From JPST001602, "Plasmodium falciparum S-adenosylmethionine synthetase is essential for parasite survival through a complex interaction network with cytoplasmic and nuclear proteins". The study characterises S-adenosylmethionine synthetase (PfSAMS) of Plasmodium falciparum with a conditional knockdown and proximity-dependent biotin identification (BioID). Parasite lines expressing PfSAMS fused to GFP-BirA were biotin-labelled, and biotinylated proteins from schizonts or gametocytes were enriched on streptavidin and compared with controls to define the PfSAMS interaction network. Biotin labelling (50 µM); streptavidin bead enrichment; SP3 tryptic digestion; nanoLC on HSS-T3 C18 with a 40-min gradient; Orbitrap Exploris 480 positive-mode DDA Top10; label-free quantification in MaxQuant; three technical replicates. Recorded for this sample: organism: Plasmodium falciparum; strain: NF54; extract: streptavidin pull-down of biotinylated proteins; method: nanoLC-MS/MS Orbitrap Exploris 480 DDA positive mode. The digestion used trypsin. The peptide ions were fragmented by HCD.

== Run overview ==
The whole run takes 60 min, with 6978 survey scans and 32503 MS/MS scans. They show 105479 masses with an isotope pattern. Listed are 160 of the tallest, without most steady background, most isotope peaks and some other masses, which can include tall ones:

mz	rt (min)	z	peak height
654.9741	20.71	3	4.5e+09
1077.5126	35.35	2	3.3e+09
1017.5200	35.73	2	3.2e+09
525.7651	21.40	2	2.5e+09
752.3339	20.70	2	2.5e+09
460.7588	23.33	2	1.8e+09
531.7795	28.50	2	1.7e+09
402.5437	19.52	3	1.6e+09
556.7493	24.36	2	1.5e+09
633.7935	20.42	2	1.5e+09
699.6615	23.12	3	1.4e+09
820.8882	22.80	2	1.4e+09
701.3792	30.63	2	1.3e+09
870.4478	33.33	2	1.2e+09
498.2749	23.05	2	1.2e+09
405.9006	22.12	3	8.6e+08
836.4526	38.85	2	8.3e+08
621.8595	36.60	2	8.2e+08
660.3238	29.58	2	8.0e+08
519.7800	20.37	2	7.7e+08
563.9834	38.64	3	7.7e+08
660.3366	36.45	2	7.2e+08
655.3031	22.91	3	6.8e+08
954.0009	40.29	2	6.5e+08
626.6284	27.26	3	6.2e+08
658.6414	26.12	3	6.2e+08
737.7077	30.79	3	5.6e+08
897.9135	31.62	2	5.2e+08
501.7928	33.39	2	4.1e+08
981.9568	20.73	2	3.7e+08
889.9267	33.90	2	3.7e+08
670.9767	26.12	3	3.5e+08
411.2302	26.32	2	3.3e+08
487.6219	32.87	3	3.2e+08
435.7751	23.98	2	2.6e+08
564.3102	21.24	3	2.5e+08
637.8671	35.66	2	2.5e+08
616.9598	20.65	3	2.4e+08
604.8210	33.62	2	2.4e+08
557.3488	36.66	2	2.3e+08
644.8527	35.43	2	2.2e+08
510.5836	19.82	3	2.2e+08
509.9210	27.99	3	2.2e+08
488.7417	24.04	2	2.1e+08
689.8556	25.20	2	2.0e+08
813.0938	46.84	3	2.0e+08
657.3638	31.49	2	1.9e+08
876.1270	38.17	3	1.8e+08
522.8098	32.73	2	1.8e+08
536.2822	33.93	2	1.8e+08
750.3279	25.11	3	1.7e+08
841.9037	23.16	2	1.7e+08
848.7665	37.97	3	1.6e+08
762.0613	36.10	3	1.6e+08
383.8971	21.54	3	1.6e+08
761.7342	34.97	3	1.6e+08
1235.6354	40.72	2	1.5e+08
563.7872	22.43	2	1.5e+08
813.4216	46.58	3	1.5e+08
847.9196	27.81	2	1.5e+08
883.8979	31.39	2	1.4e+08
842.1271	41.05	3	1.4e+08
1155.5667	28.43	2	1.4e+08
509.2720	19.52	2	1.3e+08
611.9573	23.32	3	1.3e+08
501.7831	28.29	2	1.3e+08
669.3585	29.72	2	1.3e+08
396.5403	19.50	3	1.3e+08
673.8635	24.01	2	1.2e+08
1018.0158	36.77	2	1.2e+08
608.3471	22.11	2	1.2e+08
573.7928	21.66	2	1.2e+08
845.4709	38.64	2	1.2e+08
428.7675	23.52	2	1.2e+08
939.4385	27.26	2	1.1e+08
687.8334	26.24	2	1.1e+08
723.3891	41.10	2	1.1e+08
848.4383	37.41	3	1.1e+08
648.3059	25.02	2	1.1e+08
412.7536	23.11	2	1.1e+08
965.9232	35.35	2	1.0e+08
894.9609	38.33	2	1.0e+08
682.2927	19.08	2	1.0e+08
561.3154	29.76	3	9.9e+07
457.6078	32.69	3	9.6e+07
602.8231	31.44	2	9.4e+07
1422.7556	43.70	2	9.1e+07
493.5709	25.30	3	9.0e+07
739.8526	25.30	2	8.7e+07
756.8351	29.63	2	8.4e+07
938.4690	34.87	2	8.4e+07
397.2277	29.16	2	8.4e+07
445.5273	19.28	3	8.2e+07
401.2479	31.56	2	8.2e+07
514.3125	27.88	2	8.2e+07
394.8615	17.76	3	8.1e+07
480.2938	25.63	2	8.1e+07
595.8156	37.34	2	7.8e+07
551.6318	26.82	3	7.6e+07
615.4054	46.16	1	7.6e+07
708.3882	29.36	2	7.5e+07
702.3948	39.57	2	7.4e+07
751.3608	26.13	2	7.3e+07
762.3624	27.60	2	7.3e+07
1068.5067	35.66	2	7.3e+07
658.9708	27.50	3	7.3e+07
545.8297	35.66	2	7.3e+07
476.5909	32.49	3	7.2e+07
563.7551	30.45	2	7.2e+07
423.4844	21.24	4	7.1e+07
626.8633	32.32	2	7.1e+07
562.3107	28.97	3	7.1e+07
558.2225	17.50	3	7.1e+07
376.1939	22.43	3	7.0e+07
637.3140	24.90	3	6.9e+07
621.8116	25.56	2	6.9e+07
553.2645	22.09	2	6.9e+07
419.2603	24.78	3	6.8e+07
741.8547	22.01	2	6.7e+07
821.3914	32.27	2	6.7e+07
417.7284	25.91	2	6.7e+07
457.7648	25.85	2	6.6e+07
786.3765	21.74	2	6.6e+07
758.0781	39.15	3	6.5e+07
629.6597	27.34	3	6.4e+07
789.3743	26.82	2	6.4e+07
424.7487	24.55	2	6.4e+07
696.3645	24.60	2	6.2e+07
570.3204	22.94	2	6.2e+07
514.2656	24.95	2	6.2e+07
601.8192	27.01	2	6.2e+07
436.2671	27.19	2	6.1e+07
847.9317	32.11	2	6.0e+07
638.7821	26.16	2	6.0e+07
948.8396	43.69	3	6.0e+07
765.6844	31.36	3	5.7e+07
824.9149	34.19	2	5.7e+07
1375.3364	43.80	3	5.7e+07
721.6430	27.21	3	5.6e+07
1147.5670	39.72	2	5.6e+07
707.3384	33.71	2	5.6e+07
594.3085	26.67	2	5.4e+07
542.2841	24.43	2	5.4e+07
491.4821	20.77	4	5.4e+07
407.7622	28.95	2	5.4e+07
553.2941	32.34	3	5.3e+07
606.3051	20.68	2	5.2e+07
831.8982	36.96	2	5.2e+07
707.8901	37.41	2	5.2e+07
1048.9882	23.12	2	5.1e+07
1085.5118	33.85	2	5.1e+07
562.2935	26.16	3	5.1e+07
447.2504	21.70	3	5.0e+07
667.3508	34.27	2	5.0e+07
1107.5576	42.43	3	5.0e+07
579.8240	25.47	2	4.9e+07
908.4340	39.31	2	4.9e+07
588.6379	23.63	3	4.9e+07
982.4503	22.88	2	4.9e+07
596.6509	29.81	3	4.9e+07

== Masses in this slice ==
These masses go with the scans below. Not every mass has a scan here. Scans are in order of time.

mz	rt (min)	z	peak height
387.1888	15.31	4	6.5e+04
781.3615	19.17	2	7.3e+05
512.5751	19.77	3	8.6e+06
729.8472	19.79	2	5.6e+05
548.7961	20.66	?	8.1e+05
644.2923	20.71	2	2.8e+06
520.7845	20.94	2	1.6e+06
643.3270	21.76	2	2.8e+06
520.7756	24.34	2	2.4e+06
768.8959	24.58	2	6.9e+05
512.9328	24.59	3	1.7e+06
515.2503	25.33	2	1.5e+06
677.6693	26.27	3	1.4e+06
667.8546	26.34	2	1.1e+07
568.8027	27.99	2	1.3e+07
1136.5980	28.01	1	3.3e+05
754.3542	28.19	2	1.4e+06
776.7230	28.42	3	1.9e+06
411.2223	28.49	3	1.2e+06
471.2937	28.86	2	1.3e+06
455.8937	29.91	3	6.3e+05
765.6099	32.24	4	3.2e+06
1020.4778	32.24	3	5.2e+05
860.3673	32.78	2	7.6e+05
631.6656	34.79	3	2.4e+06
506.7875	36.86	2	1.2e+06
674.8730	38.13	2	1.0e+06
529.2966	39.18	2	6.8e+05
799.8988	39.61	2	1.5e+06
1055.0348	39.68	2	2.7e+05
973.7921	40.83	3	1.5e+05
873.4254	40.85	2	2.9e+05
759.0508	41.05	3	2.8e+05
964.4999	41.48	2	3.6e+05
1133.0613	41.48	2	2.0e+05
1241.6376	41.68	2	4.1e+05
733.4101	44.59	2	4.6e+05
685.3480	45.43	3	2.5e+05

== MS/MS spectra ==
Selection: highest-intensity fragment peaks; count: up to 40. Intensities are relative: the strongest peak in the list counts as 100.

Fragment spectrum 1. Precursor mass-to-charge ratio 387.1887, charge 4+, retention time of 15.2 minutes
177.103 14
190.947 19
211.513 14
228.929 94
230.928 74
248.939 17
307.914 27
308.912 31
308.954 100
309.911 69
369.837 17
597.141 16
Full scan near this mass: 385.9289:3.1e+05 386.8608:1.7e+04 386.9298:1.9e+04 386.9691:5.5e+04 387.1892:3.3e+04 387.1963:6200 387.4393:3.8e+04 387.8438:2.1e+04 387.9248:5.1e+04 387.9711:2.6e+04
Ranked matches: unknown

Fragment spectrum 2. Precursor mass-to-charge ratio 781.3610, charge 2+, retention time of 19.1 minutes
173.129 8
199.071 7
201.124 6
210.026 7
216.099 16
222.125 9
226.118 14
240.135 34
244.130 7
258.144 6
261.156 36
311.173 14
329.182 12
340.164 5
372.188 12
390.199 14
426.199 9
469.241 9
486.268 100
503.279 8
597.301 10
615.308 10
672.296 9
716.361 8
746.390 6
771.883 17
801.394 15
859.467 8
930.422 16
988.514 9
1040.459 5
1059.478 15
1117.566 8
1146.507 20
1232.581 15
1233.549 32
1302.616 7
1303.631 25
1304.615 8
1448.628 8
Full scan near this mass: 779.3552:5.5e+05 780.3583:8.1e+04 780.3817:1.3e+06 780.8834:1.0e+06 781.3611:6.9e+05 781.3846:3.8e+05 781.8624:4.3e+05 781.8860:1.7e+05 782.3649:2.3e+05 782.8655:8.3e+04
Ranked matches:
1. ISQSSEEWEPQNK [very high, 99%]
Ions assigned:
  486.268 y_4
  261.156 y_2
  1233.549 y_10
  1146.507 y_9
  930.422 y_7
  216.099 int. SQ
  1059.478 y_8
  801.394 y_6
  226.118 int. PQ
  311.173 b_3-H2O
  329.182 b_3
  372.188 y_3-NH3
  597.301 y_5-H2O
  615.308 y_5
  469.241 y_4-NH3
  672.296 y_11-H2O++
  1448.628 y_12
  173.129 a_2
  244.130 y_2-NH3
  201.124 b_2
  340.164 int. PQN

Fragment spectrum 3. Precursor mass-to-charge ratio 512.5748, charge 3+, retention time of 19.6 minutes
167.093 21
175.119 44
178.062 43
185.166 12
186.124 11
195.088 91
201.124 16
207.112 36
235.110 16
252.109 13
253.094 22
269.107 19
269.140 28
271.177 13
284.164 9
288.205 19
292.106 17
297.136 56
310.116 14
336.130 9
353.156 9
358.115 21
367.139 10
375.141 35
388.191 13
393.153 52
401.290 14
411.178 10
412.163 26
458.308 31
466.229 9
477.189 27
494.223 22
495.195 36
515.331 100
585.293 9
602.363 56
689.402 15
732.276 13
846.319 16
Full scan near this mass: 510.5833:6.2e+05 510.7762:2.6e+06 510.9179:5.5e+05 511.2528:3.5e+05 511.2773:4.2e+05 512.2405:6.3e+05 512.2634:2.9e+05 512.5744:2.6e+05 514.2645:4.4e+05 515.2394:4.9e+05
Ranked matches: unidentified
Part of the spectrum fits: YAMHNDNSSGGLIR (3+), giving y_1 175.119, b_2 235.110, y_2 288.205, y_3 401.290, y_4 458.308, y_5 515.331, y_6 602.363, b_6 732.276, b_7 846.319

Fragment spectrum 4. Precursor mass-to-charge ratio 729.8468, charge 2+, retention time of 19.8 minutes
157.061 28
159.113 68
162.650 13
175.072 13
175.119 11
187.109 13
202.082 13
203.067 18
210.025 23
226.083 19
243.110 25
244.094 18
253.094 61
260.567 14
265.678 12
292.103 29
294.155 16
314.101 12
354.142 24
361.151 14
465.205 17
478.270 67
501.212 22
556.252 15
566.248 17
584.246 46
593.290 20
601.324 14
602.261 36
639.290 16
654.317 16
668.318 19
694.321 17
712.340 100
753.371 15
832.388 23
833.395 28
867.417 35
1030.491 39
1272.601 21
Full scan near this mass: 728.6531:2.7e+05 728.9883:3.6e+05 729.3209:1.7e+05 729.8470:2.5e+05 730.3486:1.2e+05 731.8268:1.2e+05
Ranked matches:
1. SVNQYNVENTYK [high, 90%]
Ions assigned:
  159.113 a_2
  1030.491 y_8
  867.417 y_7
  1272.601 y_10
  654.317 y_5
  753.371 y_6
  187.109 b_2

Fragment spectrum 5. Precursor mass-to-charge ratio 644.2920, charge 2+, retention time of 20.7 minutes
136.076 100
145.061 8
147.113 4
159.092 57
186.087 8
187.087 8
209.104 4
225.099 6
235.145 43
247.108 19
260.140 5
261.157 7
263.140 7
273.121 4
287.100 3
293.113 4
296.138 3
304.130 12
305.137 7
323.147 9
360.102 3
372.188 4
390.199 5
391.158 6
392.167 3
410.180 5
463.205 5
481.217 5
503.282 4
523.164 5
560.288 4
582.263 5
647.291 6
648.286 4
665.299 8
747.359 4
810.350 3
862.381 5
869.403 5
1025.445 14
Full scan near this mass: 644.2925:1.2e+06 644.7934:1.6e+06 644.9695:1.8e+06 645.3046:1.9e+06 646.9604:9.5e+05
Ranked matches:
1. YVYDDEIENK [very high, 99%]
Ions assigned:
  136.076 imm. Y
  235.145 a_2
  1025.445 y_8
  263.140 b_2
  261.157 y_2
  862.381 y_7
  390.199 y_3
  747.359 y_6
  372.188 y_3-H2O
  503.282 y_4
  147.113 y_1
  360.102 int. DDE

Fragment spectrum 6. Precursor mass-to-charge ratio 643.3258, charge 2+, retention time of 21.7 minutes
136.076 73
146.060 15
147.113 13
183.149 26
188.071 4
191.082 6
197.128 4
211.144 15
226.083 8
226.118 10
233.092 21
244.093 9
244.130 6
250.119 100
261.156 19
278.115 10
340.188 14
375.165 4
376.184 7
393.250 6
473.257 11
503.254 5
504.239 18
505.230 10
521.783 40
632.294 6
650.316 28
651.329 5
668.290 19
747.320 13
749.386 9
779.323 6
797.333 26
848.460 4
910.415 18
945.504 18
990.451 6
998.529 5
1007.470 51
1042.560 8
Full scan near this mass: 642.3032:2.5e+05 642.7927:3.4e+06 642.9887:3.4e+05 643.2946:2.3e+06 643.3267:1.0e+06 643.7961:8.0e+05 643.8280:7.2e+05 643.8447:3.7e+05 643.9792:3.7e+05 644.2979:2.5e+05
Ranked matches:
1. ENPPVVPQYDK [very high, 99%]
Ions assigned:
  136.076 imm. Y
  521.783 y_9++
  650.316 y_5
  945.504 y_8
  147.113 y_1
  473.257 y_8++
  226.118 int. PQ
  244.093 b_2
  749.386 y_6
  1042.560 y_9
  226.083 b_2-H2O
  393.250 int. PPVV
  244.130 y_2-H2O
  197.128 int. PV
  848.460 y_7
Looks chimeric with: NYPLEYEDNK (2+), giving y_2 261.156, b_2 278.115, b_3 375.165, y_3 376.184, y_4 505.230, y_5 668.290, y_6 797.333, y_7 910.415, y_8 1007.470

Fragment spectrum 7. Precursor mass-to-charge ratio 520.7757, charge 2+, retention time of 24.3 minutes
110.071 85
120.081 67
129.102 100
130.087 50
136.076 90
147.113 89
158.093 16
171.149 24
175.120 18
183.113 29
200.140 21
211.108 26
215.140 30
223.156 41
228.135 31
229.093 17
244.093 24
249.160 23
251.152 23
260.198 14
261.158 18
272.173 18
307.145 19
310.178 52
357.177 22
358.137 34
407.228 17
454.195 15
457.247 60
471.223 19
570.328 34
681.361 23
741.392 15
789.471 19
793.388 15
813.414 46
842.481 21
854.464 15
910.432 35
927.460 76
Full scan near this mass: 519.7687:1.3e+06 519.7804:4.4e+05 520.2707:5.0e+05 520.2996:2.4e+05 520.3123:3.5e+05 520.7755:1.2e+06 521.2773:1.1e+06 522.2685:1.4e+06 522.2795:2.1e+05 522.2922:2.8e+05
Ranked matches:
1. INNEIFYK [very high, 99%]
Ions assigned:
  129.102 y_1-H2O
  136.076 imm. Y
  147.113 y_1
  927.460 y_7
  120.081 imm. F
  457.247 y_3
  310.178 y_2
  130.087 y_1-NH3
  813.414 y_6
  910.432 y_7-NH3
  570.328 y_4
  358.137 int. NNE
  228.135 b_2
  211.108 b_2-NH3
  244.093 int. NE
  681.361 y_5-H2O
  357.177 int. NEI
  200.140 a_2
  471.223 b_4
  229.093 int. NN
  454.195 b_4-NH3

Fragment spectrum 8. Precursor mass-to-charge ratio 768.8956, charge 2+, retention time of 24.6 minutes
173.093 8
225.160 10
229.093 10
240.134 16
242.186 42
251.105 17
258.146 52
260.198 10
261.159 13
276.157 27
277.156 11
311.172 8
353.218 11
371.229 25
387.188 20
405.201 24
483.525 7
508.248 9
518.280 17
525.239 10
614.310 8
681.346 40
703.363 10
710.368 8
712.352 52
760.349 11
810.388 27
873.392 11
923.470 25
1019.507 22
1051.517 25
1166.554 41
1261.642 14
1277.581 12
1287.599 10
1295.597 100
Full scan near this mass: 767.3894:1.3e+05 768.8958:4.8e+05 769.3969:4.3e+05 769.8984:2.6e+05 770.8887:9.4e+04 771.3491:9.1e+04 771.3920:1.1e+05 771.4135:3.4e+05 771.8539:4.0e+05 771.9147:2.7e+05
Ranked matches:
1. LKEDQLEYLEEK [very high, 99%]
Ions assigned:
  1295.597 y_10
  712.352 y_11++
  258.146 y_2-H2O
  242.186 b_2
  1166.554 y_9
  681.346 y_5
  276.157 y_2
  810.388 y_6
  923.470 y_7
  371.229 b_3
  1051.517 y_8
  405.201 y_3
  1019.507 b_8
  387.188 y_3-H2O
  518.280 y_4
  1261.642 b_10
  1277.581 y_10-H2O
  353.218 b_3-H2O
  277.156 int. YL
  225.160 b_2-NH3
  710.368 b_6-NH3
  614.310 b_5

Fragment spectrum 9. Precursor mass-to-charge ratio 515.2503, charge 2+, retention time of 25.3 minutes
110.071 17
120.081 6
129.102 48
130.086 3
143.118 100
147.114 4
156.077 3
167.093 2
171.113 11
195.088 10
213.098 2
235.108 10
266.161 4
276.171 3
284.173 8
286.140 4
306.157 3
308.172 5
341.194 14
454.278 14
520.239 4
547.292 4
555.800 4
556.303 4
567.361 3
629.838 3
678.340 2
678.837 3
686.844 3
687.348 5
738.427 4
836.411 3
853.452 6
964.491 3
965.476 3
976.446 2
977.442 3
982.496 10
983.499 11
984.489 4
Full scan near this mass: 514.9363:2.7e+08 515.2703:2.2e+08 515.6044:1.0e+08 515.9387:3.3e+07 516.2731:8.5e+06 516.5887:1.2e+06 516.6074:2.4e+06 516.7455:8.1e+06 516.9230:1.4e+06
Ranked matches: no peptide assigned

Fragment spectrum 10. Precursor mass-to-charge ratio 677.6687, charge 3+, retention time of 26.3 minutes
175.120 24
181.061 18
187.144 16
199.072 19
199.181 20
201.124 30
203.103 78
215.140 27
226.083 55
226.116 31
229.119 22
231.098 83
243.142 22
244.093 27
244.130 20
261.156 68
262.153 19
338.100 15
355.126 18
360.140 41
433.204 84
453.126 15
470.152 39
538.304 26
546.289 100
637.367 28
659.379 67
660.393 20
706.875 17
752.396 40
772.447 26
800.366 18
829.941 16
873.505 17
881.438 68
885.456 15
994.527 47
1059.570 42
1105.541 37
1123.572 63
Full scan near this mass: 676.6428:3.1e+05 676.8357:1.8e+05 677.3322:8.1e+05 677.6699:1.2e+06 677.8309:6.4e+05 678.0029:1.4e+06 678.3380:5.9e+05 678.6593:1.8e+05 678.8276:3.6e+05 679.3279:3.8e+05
Ranked matches:
1. ENEDIENKGETLILGDNK [very high, 99%]
Ions assigned:
  546.289 y_5
  433.204 y_4
  231.098 int. ET
  203.103 int. ET-CO
  261.156 y_2
  659.379 y_6
  226.083 b_2-H2O
  1059.570 y_10
  470.152 b_4-H2O
  201.124 int. DI-CO
  244.093 b_2
  215.140 int. TL
  229.119 int. DI
  244.130 y_2-NH3
  355.126 b_3-H2O
  873.505 y_8
  706.875 y_13-H2O++
  187.144 int. TL-CO
  829.941 y_15++
  885.456 y_16-H2O++

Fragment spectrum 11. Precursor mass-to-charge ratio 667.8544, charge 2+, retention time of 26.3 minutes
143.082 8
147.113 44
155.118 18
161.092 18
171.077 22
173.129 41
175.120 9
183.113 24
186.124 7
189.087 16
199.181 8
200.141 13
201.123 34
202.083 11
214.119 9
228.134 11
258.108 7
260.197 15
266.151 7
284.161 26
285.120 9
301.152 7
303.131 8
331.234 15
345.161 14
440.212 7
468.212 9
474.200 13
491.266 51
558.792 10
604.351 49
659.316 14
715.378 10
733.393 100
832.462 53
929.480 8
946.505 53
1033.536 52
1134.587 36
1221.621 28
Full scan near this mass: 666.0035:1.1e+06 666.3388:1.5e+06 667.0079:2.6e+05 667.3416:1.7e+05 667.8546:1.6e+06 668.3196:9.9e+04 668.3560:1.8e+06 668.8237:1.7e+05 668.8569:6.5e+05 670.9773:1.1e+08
Ranked matches:
1. LSTSNVEIC(+57.02)AIK [very high, 99%]
Ions assigned:
  733.393 y_6
  946.505 y_8
  832.462 y_7
  1033.536 y_9
  491.266 y_4
  604.351 y_5
  147.113 y_1
  173.129 a_2
  1134.587 y_10
  201.123 b_2
  1221.621 y_11
  284.161 b_3-H2O
  183.113 b_2-H2O
  171.077 int. ST-H2O
  161.092 int. ST-CO
  189.087 int. ST
  260.197 y_2
  331.234 y_3
  345.161 int. IC(+57.02)A
  474.200 int. EIC(+57.02)A
  202.083 int. SN
  715.378 y_6-H2O
  558.792 y_10-H2O++
  285.120 int. TSN-H2O
  214.119 int. NV
  303.131 int. TSN
  929.480 y_8-NH3
  301.152 int. SNV
  186.124 int. NV-CO

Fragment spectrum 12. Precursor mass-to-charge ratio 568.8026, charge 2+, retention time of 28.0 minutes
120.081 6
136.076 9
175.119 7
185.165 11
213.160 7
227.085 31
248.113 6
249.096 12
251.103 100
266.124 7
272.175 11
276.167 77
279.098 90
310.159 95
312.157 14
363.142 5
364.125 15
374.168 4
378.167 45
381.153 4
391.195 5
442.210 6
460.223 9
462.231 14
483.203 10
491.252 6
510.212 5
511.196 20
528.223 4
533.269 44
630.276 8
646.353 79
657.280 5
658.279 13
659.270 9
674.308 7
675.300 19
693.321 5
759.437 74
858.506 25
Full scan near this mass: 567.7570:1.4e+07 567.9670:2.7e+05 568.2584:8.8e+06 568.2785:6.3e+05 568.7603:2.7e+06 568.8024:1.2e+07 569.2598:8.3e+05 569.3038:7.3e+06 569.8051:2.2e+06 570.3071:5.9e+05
Ranked matches:
1. DYVILAADTR [very high, 99%]
Ions assigned:
  251.103 a_2
  279.098 b_2
  646.353 y_6
  276.167 y_2
  759.437 y_7
  378.167 b_3
  533.269 y_5
  858.506 y_8
  462.231 y_4
  185.165 int. VI-CO
  136.076 imm. Y
  175.119 y_1
  213.160 int. VI
  491.252 b_4
  391.195 y_3
  374.168 y_3-NH3

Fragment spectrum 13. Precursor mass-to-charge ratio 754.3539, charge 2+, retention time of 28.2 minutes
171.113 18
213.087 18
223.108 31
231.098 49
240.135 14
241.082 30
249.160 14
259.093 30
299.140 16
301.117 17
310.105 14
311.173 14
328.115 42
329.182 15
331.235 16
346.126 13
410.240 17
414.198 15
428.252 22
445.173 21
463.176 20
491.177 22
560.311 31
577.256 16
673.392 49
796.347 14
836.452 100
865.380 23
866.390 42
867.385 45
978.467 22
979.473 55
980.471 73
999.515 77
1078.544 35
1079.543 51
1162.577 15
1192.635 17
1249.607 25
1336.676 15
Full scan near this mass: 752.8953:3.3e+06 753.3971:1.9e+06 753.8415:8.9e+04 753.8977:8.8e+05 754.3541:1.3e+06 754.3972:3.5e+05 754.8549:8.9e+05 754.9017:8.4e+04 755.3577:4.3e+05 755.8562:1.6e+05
Ranked matches:
1. EESYYYINDAIK [very high, 99%]
Ions assigned:
  836.452 y_7
  999.515 y_8
  231.098 a_2
  673.392 y_6
  328.115 b_3-H2O
  560.311 y_5
  259.093 b_2
  241.082 b_2-H2O
  1249.607 y_10
  428.252 y_4-H2O
  491.177 b_4-H2O
  301.117 int. NDA
  331.235 y_3
  1162.577 y_9
  414.198 int. INDA
  346.126 b_3

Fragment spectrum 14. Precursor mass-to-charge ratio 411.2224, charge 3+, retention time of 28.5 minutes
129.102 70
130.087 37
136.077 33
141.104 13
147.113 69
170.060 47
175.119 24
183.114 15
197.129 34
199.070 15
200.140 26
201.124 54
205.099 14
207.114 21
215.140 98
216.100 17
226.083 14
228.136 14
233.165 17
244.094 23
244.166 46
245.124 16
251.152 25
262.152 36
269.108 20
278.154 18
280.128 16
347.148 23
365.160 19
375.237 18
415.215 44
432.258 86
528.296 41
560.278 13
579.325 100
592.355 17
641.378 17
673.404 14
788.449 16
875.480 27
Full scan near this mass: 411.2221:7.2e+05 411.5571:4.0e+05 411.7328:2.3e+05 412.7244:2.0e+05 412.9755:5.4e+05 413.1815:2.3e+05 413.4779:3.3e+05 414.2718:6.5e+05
Ranked matches:
1. INESFIIHMK [very high, 99%]
Ions assigned:
  129.102 y_1-H2O
  147.113 y_1
  415.215 y_3
  528.296 y_4
  130.087 y_1-NH3
  875.480 y_7
  200.140 a_2
  278.154 y_2
  641.378 y_5
  788.449 y_6
  228.136 b_2

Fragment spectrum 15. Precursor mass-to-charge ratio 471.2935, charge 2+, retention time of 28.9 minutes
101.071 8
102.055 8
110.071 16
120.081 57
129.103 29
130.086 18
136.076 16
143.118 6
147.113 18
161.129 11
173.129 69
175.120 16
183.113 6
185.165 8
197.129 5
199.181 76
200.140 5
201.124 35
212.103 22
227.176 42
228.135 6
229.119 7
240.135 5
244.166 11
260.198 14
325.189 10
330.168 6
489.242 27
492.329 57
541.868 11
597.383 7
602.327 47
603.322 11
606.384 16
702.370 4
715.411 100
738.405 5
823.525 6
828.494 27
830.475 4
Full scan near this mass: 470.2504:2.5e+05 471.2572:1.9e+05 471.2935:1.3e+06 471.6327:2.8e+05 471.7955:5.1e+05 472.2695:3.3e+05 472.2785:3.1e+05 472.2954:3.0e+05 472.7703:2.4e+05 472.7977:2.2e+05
Ranked matches:
1. ILLLNAER [very high, 99%]
Ions assigned:
  715.411 y_6
  199.181 a_2
  602.327 y_5
  227.176 b_2
  828.494 y_7
  489.242 y_4
  175.120 y_1
  102.055 imm. E

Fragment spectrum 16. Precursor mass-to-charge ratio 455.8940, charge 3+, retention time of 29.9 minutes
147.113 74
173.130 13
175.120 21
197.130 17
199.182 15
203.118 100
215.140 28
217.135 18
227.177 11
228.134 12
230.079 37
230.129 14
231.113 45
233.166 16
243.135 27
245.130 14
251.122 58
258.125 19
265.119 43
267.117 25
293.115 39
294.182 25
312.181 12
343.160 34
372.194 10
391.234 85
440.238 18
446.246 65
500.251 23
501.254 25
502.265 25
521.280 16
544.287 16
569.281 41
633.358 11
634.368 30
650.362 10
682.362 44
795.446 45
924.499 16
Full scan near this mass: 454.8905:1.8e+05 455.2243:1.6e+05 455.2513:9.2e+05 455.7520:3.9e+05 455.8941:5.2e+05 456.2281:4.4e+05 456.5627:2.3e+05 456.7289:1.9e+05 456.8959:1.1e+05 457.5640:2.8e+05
Ranked matches:
1. FMYELLEQHR [very high, 99%]
Ions assigned:
  251.122 a_2
  795.446 y_6
  682.362 y_5
  569.281 y_4
  175.120 y_1
  440.238 y_3
  544.287 y_8++
  924.499 y_7
  312.181 y_2

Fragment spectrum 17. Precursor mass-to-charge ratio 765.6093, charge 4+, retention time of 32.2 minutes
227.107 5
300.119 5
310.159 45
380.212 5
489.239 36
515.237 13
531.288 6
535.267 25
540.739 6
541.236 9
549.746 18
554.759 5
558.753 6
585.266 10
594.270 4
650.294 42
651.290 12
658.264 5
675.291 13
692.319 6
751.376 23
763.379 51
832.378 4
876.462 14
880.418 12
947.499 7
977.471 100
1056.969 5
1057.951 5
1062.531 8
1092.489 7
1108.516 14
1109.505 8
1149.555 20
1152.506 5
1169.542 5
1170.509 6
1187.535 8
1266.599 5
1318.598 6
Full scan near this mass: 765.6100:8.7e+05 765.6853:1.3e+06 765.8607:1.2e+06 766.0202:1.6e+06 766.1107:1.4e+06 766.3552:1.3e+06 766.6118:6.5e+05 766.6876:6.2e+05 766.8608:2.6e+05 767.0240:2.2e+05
Ranked matches:
1. TSESVNEGHPDKIC(+57.02)DQISDAILDSC(+57.02)LR [high, 90%]
Ions assigned:
  763.379 y_6
  650.294 y_5
  535.267 y_4
  1149.555 y_10
  876.462 y_7
  1062.531 y_9
  1092.489 b_20++
  947.499 y_8
  300.119 b_3-H2O
  1056.969 b_19++

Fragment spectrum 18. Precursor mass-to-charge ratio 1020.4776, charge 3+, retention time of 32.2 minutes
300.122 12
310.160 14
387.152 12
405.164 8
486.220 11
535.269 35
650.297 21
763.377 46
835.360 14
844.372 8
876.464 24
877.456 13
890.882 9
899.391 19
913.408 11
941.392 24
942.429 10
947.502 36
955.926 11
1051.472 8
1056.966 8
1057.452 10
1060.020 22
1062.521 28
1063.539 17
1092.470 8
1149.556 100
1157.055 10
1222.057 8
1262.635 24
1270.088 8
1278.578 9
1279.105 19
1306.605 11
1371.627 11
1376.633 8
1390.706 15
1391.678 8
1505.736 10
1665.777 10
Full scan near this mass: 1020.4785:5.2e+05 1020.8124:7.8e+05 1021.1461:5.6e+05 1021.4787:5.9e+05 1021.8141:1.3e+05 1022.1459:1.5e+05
The same neutral mass as scan 17, in a different charge state and at about the same time. The peaks in common include scan 17's b_20++, y_4, y_5, y_6, y_7, y_8, y_9 and y_10.
Ranked matches:
1. TSESVNEGHPDKIC(+57.02)DQISDAILDSC(+57.02)LR [very high, 99%]
Ions assigned:
  1149.556 y_10
  763.377 y_6
  947.502 y_8
  535.269 y_4
  1062.521 y_9
  941.392 b_9
  1262.635 y_11
  876.464 y_7
  1060.020 y_18++
  650.297 y_5
  899.391 b_16++
  1390.706 y_12
  835.360 b_15++
  387.152 b_4-H2O
  300.122 b_3-H2O
  1306.605 b_24++
  486.220 b_5-H2O
  955.926 b_17++
  1371.627 y_24++
  913.408 a_9
  1157.055 y_20++
  1505.736 y_13
  1665.777 y_14
  890.882 b_16-NH3++
  1278.578 y_22++
  1092.470 b_20++
  1056.966 b_19++
  405.164 b_4
  1376.633 b_13-H2O
  1270.088 y_22-NH3++

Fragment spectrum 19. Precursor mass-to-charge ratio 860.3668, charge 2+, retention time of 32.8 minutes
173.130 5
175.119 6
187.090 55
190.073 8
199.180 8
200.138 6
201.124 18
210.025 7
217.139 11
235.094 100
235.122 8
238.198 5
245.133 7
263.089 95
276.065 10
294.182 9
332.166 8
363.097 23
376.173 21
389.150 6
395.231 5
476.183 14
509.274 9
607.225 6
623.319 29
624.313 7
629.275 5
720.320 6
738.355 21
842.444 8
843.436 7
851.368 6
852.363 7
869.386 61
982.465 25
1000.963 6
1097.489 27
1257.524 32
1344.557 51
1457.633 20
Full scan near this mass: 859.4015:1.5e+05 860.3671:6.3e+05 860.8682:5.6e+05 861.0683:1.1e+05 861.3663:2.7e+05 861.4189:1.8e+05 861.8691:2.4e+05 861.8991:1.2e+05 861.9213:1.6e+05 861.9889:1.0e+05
Ranked matches:
1. MMLSC(+57.02)DIMDNNTFK [very high, 99%]
Ions assigned:
  235.094 a_2
  263.089 b_2
  869.386 y_7
  1344.557 y_11
  1257.524 y_10
  623.319 y_5
  1097.489 y_9
  982.465 y_8
  363.097 int. SC(+57.02)D
  376.173 b_3
  738.355 y_6
  1457.633 y_12
  201.124 int. LS
  476.183 int. LSC(+57.02)D
  217.139 int. ML-CO
  276.065 int. C(+57.02)D
  294.182 y_2
  509.274 y_4
  332.166 int. MLS
  245.133 int. ML
  852.363 y_7-NH3
  389.150 int. C(+57.02)DI
  851.368 precursor-H2O++
  395.231 y_3
  173.130 int. LS-CO
  629.275 y_10++

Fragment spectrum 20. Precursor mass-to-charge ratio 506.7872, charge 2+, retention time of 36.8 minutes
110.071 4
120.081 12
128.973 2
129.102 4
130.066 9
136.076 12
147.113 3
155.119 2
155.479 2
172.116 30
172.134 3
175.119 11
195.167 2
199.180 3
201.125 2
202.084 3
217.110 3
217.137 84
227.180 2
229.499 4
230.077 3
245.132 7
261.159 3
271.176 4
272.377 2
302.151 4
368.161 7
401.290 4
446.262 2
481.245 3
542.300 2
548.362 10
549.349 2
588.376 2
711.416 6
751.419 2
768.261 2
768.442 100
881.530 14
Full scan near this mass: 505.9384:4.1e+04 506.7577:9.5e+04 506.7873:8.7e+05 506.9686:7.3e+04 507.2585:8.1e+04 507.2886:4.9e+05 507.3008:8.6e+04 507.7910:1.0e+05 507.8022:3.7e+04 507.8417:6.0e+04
Ranked matches:
1. MIGYFLIR [very high, 99%]
Ions assigned:
  768.442 y_6
  217.137 a_2
  881.530 y_7
  136.076 imm. Y
  120.081 imm. F
  175.119 y_1
  548.362 y_4
  245.132 b_2
  368.161 int. GYF
  711.416 y_5
  401.290 y_3
  302.151 b_3
  271.176 y_2-NH3
  261.159 int. FL
  481.245 int. IGYF
  751.419 y_6-NH3

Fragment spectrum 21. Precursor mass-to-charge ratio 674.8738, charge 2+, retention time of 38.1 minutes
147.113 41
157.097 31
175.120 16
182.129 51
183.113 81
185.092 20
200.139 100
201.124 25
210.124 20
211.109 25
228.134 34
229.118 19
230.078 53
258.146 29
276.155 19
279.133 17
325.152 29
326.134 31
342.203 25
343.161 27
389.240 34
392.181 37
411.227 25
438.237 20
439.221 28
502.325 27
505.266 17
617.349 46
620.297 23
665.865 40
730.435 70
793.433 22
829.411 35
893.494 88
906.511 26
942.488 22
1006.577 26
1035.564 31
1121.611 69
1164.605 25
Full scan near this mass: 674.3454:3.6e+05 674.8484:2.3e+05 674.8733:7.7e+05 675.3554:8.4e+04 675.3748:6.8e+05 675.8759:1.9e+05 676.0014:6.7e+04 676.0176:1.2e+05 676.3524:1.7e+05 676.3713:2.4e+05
Ranked matches:
1. QVDLYIDLLEK [very high, 99%]
Ions assigned:
  200.139 a_2
  893.494 y_7
  730.435 y_6
  1121.611 y_9
  617.349 y_5
  147.113 y_1
  665.865 precursor-H2O++
  392.181 int. DLY
  829.411 b_7-H2O
  228.134 b_2
  389.240 y_3
  326.134 b_3-NH3
  325.152 b_3-H2O
  258.146 y_2-H2O
  439.221 b_4-NH3
  343.161 b_3
  502.325 y_4
  1006.577 y_8
  201.124 int. DL-CO
  342.203 int. IDL
  211.109 b_2-NH3
  942.488 b_8-H2O
  438.237 b_4-H2O
  210.124 b_2-H2O
  276.155 y_2
  229.118 int. DL
  505.266 int. DLYI

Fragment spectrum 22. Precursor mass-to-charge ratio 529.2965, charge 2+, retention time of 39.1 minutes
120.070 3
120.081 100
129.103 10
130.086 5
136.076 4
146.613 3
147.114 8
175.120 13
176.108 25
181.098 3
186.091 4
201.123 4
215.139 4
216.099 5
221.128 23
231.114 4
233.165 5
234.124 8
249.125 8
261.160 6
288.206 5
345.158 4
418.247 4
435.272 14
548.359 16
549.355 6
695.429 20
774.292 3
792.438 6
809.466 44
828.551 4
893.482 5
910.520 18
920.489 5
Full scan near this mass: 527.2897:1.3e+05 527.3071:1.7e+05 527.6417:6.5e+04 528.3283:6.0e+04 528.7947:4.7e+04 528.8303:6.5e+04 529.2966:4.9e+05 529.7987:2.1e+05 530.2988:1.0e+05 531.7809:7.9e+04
Ranked matches:
1. FTNFLFLR [very high, 99%]
Ions assigned:
  120.081 imm. F
  809.466 y_6
  221.128 a_2
  695.429 y_5
  910.520 y_7
  548.359 y_4
  435.272 y_3
  175.120 y_1
  249.125 b_2
  261.160 int. FL
  792.438 y_6-NH3
  216.099 int. TN
  893.482 y_7-NH3
  288.206 y_2
  233.165 int. FL-CO
  231.114 b_2-H2O
  418.247 y_3-NH3
  345.158 b_3-H2O

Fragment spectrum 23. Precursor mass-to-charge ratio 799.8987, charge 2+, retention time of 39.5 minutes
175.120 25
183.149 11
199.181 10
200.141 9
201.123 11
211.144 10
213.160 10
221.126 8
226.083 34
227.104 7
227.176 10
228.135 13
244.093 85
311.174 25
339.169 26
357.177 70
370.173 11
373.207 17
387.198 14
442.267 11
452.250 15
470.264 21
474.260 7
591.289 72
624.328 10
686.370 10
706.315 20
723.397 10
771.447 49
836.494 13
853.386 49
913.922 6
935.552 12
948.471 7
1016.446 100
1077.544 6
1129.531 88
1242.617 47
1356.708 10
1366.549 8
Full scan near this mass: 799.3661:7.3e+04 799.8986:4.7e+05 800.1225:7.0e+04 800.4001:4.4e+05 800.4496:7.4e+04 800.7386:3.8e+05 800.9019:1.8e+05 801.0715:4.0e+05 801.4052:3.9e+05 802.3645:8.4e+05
Ranked matches:
1. ENIIIYFDGFPDR [very high, 99%]
Ions assigned:
  1016.446 y_8
  1129.531 y_9
  244.093 b_2
  591.289 y_5
  357.177 b_3
  853.386 y_7
  1242.617 y_10
  226.083 b_2-H2O
  339.169 b_3-H2O
  175.120 y_1
  470.264 b_4
  706.315 y_6
  452.250 b_4-H2O
  387.198 y_3
  228.135 int. NI
  370.173 y_3-NH3
  442.267 a_4
  227.176 int. II
  199.181 int. II-CO
  200.141 int. NI-CO

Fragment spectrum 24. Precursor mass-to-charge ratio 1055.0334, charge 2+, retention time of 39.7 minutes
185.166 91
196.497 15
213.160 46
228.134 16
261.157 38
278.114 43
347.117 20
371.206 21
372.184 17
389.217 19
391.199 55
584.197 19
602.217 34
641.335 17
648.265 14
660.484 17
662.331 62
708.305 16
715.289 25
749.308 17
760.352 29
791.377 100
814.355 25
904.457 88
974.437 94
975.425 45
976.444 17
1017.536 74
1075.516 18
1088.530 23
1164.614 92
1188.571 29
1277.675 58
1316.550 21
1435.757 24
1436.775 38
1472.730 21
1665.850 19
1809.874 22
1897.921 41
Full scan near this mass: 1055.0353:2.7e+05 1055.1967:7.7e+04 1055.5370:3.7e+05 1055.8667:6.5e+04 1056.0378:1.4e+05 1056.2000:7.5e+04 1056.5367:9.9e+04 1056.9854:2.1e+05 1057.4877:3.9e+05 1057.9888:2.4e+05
Ranked matches:
1. IVSGSDDGTLFLIEC(+57.02)LQNK [very high, 99%]
Ions assigned:
  791.377 y_6
  1164.614 y_9
  185.166 a_2
  904.457 y_7
  1017.536 y_8
  662.331 y_5
  1277.675 y_10
  213.160 b_2
  261.157 y_2
  814.355 b_9-H2O
  1435.757 y_12
  1809.874 y_16
  371.206 y_3-H2O
  389.217 y_3
  372.184 y_3-NH3

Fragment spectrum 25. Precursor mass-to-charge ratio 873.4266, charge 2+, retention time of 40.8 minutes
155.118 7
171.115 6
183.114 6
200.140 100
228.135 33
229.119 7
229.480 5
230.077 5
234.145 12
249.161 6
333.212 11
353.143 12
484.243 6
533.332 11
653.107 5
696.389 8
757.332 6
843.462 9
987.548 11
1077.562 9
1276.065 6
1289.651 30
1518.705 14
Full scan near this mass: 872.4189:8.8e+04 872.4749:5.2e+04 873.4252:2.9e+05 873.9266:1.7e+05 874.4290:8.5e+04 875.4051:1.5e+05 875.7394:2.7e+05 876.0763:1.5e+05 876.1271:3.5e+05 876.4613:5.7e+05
Ranked matches:
1. NINDPDSFFYSLVSK [very high, 99%]
Ions assigned:
  200.140 a_2
  228.135 b_2
  1289.651 y_11
  1518.705 y_13
  234.145 y_2
  533.332 y_5
  333.212 y_3
  1077.562 y_9
  843.462 y_7
  696.389 y_6
  230.077 int. ND

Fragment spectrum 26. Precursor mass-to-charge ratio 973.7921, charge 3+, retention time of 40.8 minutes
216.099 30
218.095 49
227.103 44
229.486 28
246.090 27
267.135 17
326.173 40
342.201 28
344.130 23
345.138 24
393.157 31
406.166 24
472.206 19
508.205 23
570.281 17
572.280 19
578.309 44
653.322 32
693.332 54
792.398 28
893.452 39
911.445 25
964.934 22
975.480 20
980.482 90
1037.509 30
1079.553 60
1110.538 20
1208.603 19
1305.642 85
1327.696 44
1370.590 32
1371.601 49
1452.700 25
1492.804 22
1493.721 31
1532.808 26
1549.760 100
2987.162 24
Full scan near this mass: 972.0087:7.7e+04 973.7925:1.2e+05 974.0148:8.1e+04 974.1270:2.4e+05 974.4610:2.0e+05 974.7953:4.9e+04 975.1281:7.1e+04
Ranked matches:
1. NMFEESFEDKIPFPEVSTVDAFQGR [very high, 99%]
Ions assigned:
  1549.760 y_14
  980.482 y_9
  1305.642 y_12
  1079.553 y_10
  693.332 y_6
  1371.601 b_11 M+1
  218.095 a_2
  227.103 int. PE
  578.309 y_5
  326.173 int. PEV
  893.452 y_8
  653.322 y_12++
  1370.590 b_11
  393.157 b_3
  792.398 y_7
  246.090 b_2
  1452.700 y_13
  1208.603 y_11

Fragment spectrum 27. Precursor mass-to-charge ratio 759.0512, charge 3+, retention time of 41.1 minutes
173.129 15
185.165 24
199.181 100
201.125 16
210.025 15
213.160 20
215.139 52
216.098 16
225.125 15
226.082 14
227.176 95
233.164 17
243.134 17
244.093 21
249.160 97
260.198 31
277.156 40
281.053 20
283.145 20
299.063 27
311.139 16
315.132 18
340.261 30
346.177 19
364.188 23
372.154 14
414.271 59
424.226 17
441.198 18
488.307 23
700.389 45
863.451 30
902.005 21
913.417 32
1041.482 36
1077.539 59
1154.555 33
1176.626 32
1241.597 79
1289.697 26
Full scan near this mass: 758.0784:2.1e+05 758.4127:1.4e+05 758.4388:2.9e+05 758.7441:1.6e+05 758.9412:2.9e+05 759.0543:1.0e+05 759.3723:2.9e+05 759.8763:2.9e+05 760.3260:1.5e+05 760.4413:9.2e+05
Ranked matches:
1. ELYFLINDINLNMYDKEK [low, 60%]
2. something else [low, 40%]
Ions assigned:
  215.139 a_2
  1154.555 y_9
  243.134 b_2
  225.125 b_2-H2O
Looks chimeric with: LILVDVYPDDLIK (2+), giving b_2 227.176, y_2 260.198, b_3 340.261, y_4 488.307, y_6 700.389, y_7 863.451, y_9 1077.539, y_11 1289.697

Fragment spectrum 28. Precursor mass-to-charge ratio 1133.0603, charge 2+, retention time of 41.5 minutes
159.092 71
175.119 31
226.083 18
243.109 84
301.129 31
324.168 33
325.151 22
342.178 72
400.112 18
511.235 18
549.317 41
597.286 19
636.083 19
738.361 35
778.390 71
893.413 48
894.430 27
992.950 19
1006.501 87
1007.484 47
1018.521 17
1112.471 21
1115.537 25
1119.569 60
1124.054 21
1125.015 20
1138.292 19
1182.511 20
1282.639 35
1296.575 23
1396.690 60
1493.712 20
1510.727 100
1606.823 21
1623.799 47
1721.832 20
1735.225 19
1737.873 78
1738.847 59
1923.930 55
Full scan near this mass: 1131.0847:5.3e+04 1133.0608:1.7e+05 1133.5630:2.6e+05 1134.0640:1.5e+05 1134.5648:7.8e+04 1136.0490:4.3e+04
Ranked matches:
1. QNVWNLNNYIIDNDNIFR [very high, 99%]
Ions assigned:
  1510.727 y_12
  1006.501 y_8
  243.109 b_2
  1737.873 y_14
  342.178 b_3
  778.390 y_6
  159.092 imm. W
  1119.569 y_9
  1396.690 y_11
  1923.930 y_15
  893.413 y_7
  1623.799 y_13
  549.317 y_4
  1282.639 y_10
  738.361 b_6-NH3
  324.168 b_3-H2O
  175.119 y_1
  301.129 int. WN
  325.151 b_3-NH3
  1124.054 precursor-H2O++
  1493.712 y_12-NH3
  511.235 b_4-NH3
  226.083 b_2-NH3

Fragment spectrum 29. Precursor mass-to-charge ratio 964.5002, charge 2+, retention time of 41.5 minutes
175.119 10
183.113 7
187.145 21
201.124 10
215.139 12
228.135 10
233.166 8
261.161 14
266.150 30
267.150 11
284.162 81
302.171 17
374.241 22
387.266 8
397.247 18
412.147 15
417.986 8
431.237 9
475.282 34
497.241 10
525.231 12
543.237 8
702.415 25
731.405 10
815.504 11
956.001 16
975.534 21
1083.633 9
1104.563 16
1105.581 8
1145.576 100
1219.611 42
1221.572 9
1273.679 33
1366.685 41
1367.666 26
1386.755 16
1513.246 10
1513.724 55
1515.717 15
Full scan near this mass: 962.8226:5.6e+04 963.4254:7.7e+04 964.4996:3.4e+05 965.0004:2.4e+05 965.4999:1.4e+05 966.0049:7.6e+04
Ranked matches:
1. LSTIFFDEC(+57.02)INITNLK [very high, 99%]
Ions assigned:
  284.162 b_3-H2O
  1513.724 y_12
  1219.611 y_10
  1366.685 y_11
  475.282 y_4
  702.415 y_6
  374.241 y_3
  975.534 y_8
  187.145 int. TI-CO
  397.247 b_4-H2O
  302.171 b_3
  1104.563 y_9
  261.161 int. IF
  215.139 int. TI
  815.504 y_7
  201.124 b_2
  228.135 int. IN
  233.166 int. IF-CO
  183.113 b_2-H2O

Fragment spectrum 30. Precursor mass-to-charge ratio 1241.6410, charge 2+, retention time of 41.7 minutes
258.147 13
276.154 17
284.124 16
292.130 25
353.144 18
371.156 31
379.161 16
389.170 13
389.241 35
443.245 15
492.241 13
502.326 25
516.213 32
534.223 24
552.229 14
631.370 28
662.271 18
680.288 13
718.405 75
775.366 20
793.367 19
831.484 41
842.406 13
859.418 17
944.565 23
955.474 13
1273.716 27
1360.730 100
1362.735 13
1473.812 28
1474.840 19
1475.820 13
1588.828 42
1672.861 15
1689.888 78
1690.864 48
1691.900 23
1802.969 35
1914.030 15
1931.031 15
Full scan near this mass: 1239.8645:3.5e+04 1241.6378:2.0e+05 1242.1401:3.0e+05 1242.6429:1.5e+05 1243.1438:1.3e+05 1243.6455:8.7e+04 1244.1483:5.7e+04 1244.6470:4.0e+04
Ranked matches:
1. ETASYQLTDISNNTLISEIIEK [very high, 99%]
Ions assigned:
  1360.730 y_12
  1689.888 y_15
  718.405 y_6
  1588.828 y_14
  831.484 y_7
  389.241 y_3
  1802.969 y_16
  371.156 b_4-H2O
  1473.812 y_13
  631.370 y_5
  1273.716 y_11
  502.326 y_4
  292.130 int. YQ
  534.223 b_5-H2O
  944.565 y_8
  775.366 b_7-H2O
  793.367 b_7
  662.271 b_6-H2O
  276.154 y_2
  284.124 b_3-H2O
  379.161 int. SYQ
  1931.031 y_17
  1914.030 y_17-NH3
  1672.861 y_15-NH3
  552.229 b_5
  492.241 int. SYQL
  680.288 b_6
  389.170 b_4
  258.147 y_2-H2O

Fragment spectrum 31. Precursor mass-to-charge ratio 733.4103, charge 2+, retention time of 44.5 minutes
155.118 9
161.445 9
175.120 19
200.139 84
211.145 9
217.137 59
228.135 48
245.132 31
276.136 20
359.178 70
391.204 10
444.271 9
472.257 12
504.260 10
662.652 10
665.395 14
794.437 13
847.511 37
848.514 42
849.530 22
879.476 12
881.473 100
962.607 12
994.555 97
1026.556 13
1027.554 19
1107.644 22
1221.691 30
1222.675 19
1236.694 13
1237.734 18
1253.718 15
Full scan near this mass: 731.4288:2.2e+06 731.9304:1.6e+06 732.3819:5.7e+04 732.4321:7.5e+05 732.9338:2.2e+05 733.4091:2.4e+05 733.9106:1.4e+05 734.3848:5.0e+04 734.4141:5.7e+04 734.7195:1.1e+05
Ranked matches:
1. MLNILSEYLTLR [very high, 99%]
Ions assigned:
  881.473 y_7
  994.555 y_8
  200.139 int. LN-CO
  359.178 b_3
  217.137 a_2
  228.135 int. LN
  245.132 b_2
  1221.691 y_10
  1107.644 y_9
  175.120 y_1
  665.395 y_5
  794.437 y_6
  472.257 b_4

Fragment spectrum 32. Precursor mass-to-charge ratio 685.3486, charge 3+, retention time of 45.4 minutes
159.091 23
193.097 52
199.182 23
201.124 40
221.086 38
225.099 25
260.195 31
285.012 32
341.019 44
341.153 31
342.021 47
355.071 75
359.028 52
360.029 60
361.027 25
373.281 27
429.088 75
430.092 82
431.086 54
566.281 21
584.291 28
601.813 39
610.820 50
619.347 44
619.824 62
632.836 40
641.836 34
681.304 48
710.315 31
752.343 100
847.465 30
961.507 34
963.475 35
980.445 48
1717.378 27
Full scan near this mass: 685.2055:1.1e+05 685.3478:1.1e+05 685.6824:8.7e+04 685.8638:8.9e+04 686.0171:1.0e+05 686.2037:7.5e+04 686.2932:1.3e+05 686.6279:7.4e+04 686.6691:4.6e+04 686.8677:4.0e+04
Ranked matches:
1. SHNLNDAIDLNDIMDLLK [very high, 99%]
Ions assigned:
  752.343 b_7
  980.445 b_9
  681.304 b_6
  619.347 y_5
  961.507 y_8
  341.153 b_6++
  260.195 y_2
  847.465 y_7
  373.281 y_3
  225.099 b_2

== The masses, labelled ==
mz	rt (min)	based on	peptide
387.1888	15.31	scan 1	unassigned
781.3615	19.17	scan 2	ISQSSEEWEPQNK
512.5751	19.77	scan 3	unassigned
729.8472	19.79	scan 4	SVNQYNVENTYK
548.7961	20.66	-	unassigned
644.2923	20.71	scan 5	YVYDDEIENK
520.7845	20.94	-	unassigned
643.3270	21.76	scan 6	ENPPVVPQYDK
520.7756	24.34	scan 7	INNEIFYK
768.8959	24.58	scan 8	LKEDQLEYLEEK
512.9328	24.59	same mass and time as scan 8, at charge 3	LKEDQLEYLEEK
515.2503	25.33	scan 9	unassigned
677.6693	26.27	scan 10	ENEDIENKGETLILGDNK
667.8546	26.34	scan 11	LSTSNVEIC(+57.02)AIK
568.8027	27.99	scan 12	DYVILAADTR
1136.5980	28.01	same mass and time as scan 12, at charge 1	DYVILAADTR
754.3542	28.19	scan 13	EESYYYINDAIK
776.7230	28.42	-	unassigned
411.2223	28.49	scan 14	INESFIIHMK
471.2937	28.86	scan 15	ILLLNAER
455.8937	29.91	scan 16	FMYELLEQHR
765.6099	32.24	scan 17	TSESVNEGHPDKIC(+57.02)DQISDAILDSC(+57.02)LR
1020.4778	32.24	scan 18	TSESVNEGHPDKIC(+57.02)DQISDAILDSC(+57.02)LR
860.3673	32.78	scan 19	MMLSC(+57.02)DIMDNNTFK
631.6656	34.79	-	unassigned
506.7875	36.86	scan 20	MIGYFLIR
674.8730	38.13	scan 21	QVDLYIDLLEK
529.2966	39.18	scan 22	FTNFLFLR
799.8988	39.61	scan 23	ENIIIYFDGFPDR
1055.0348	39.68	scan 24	IVSGSDDGTLFLIEC(+57.02)LQNK
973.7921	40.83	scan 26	NMFEESFEDKIPFPEVSTVDAFQGR
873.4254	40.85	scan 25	NINDPDSFFYSLVSK
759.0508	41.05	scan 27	ELYFLINDINLNMYDKEK (uncertain)
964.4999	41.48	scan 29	LSTIFFDEC(+57.02)INITNLK
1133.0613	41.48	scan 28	QNVWNLNNYIIDNDNIFR
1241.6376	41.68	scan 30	ETASYQLTDISNNTLISEIIEK
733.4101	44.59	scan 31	MLNILSEYLTLR
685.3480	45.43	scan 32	SHNLNDAIDLNDIMDLLK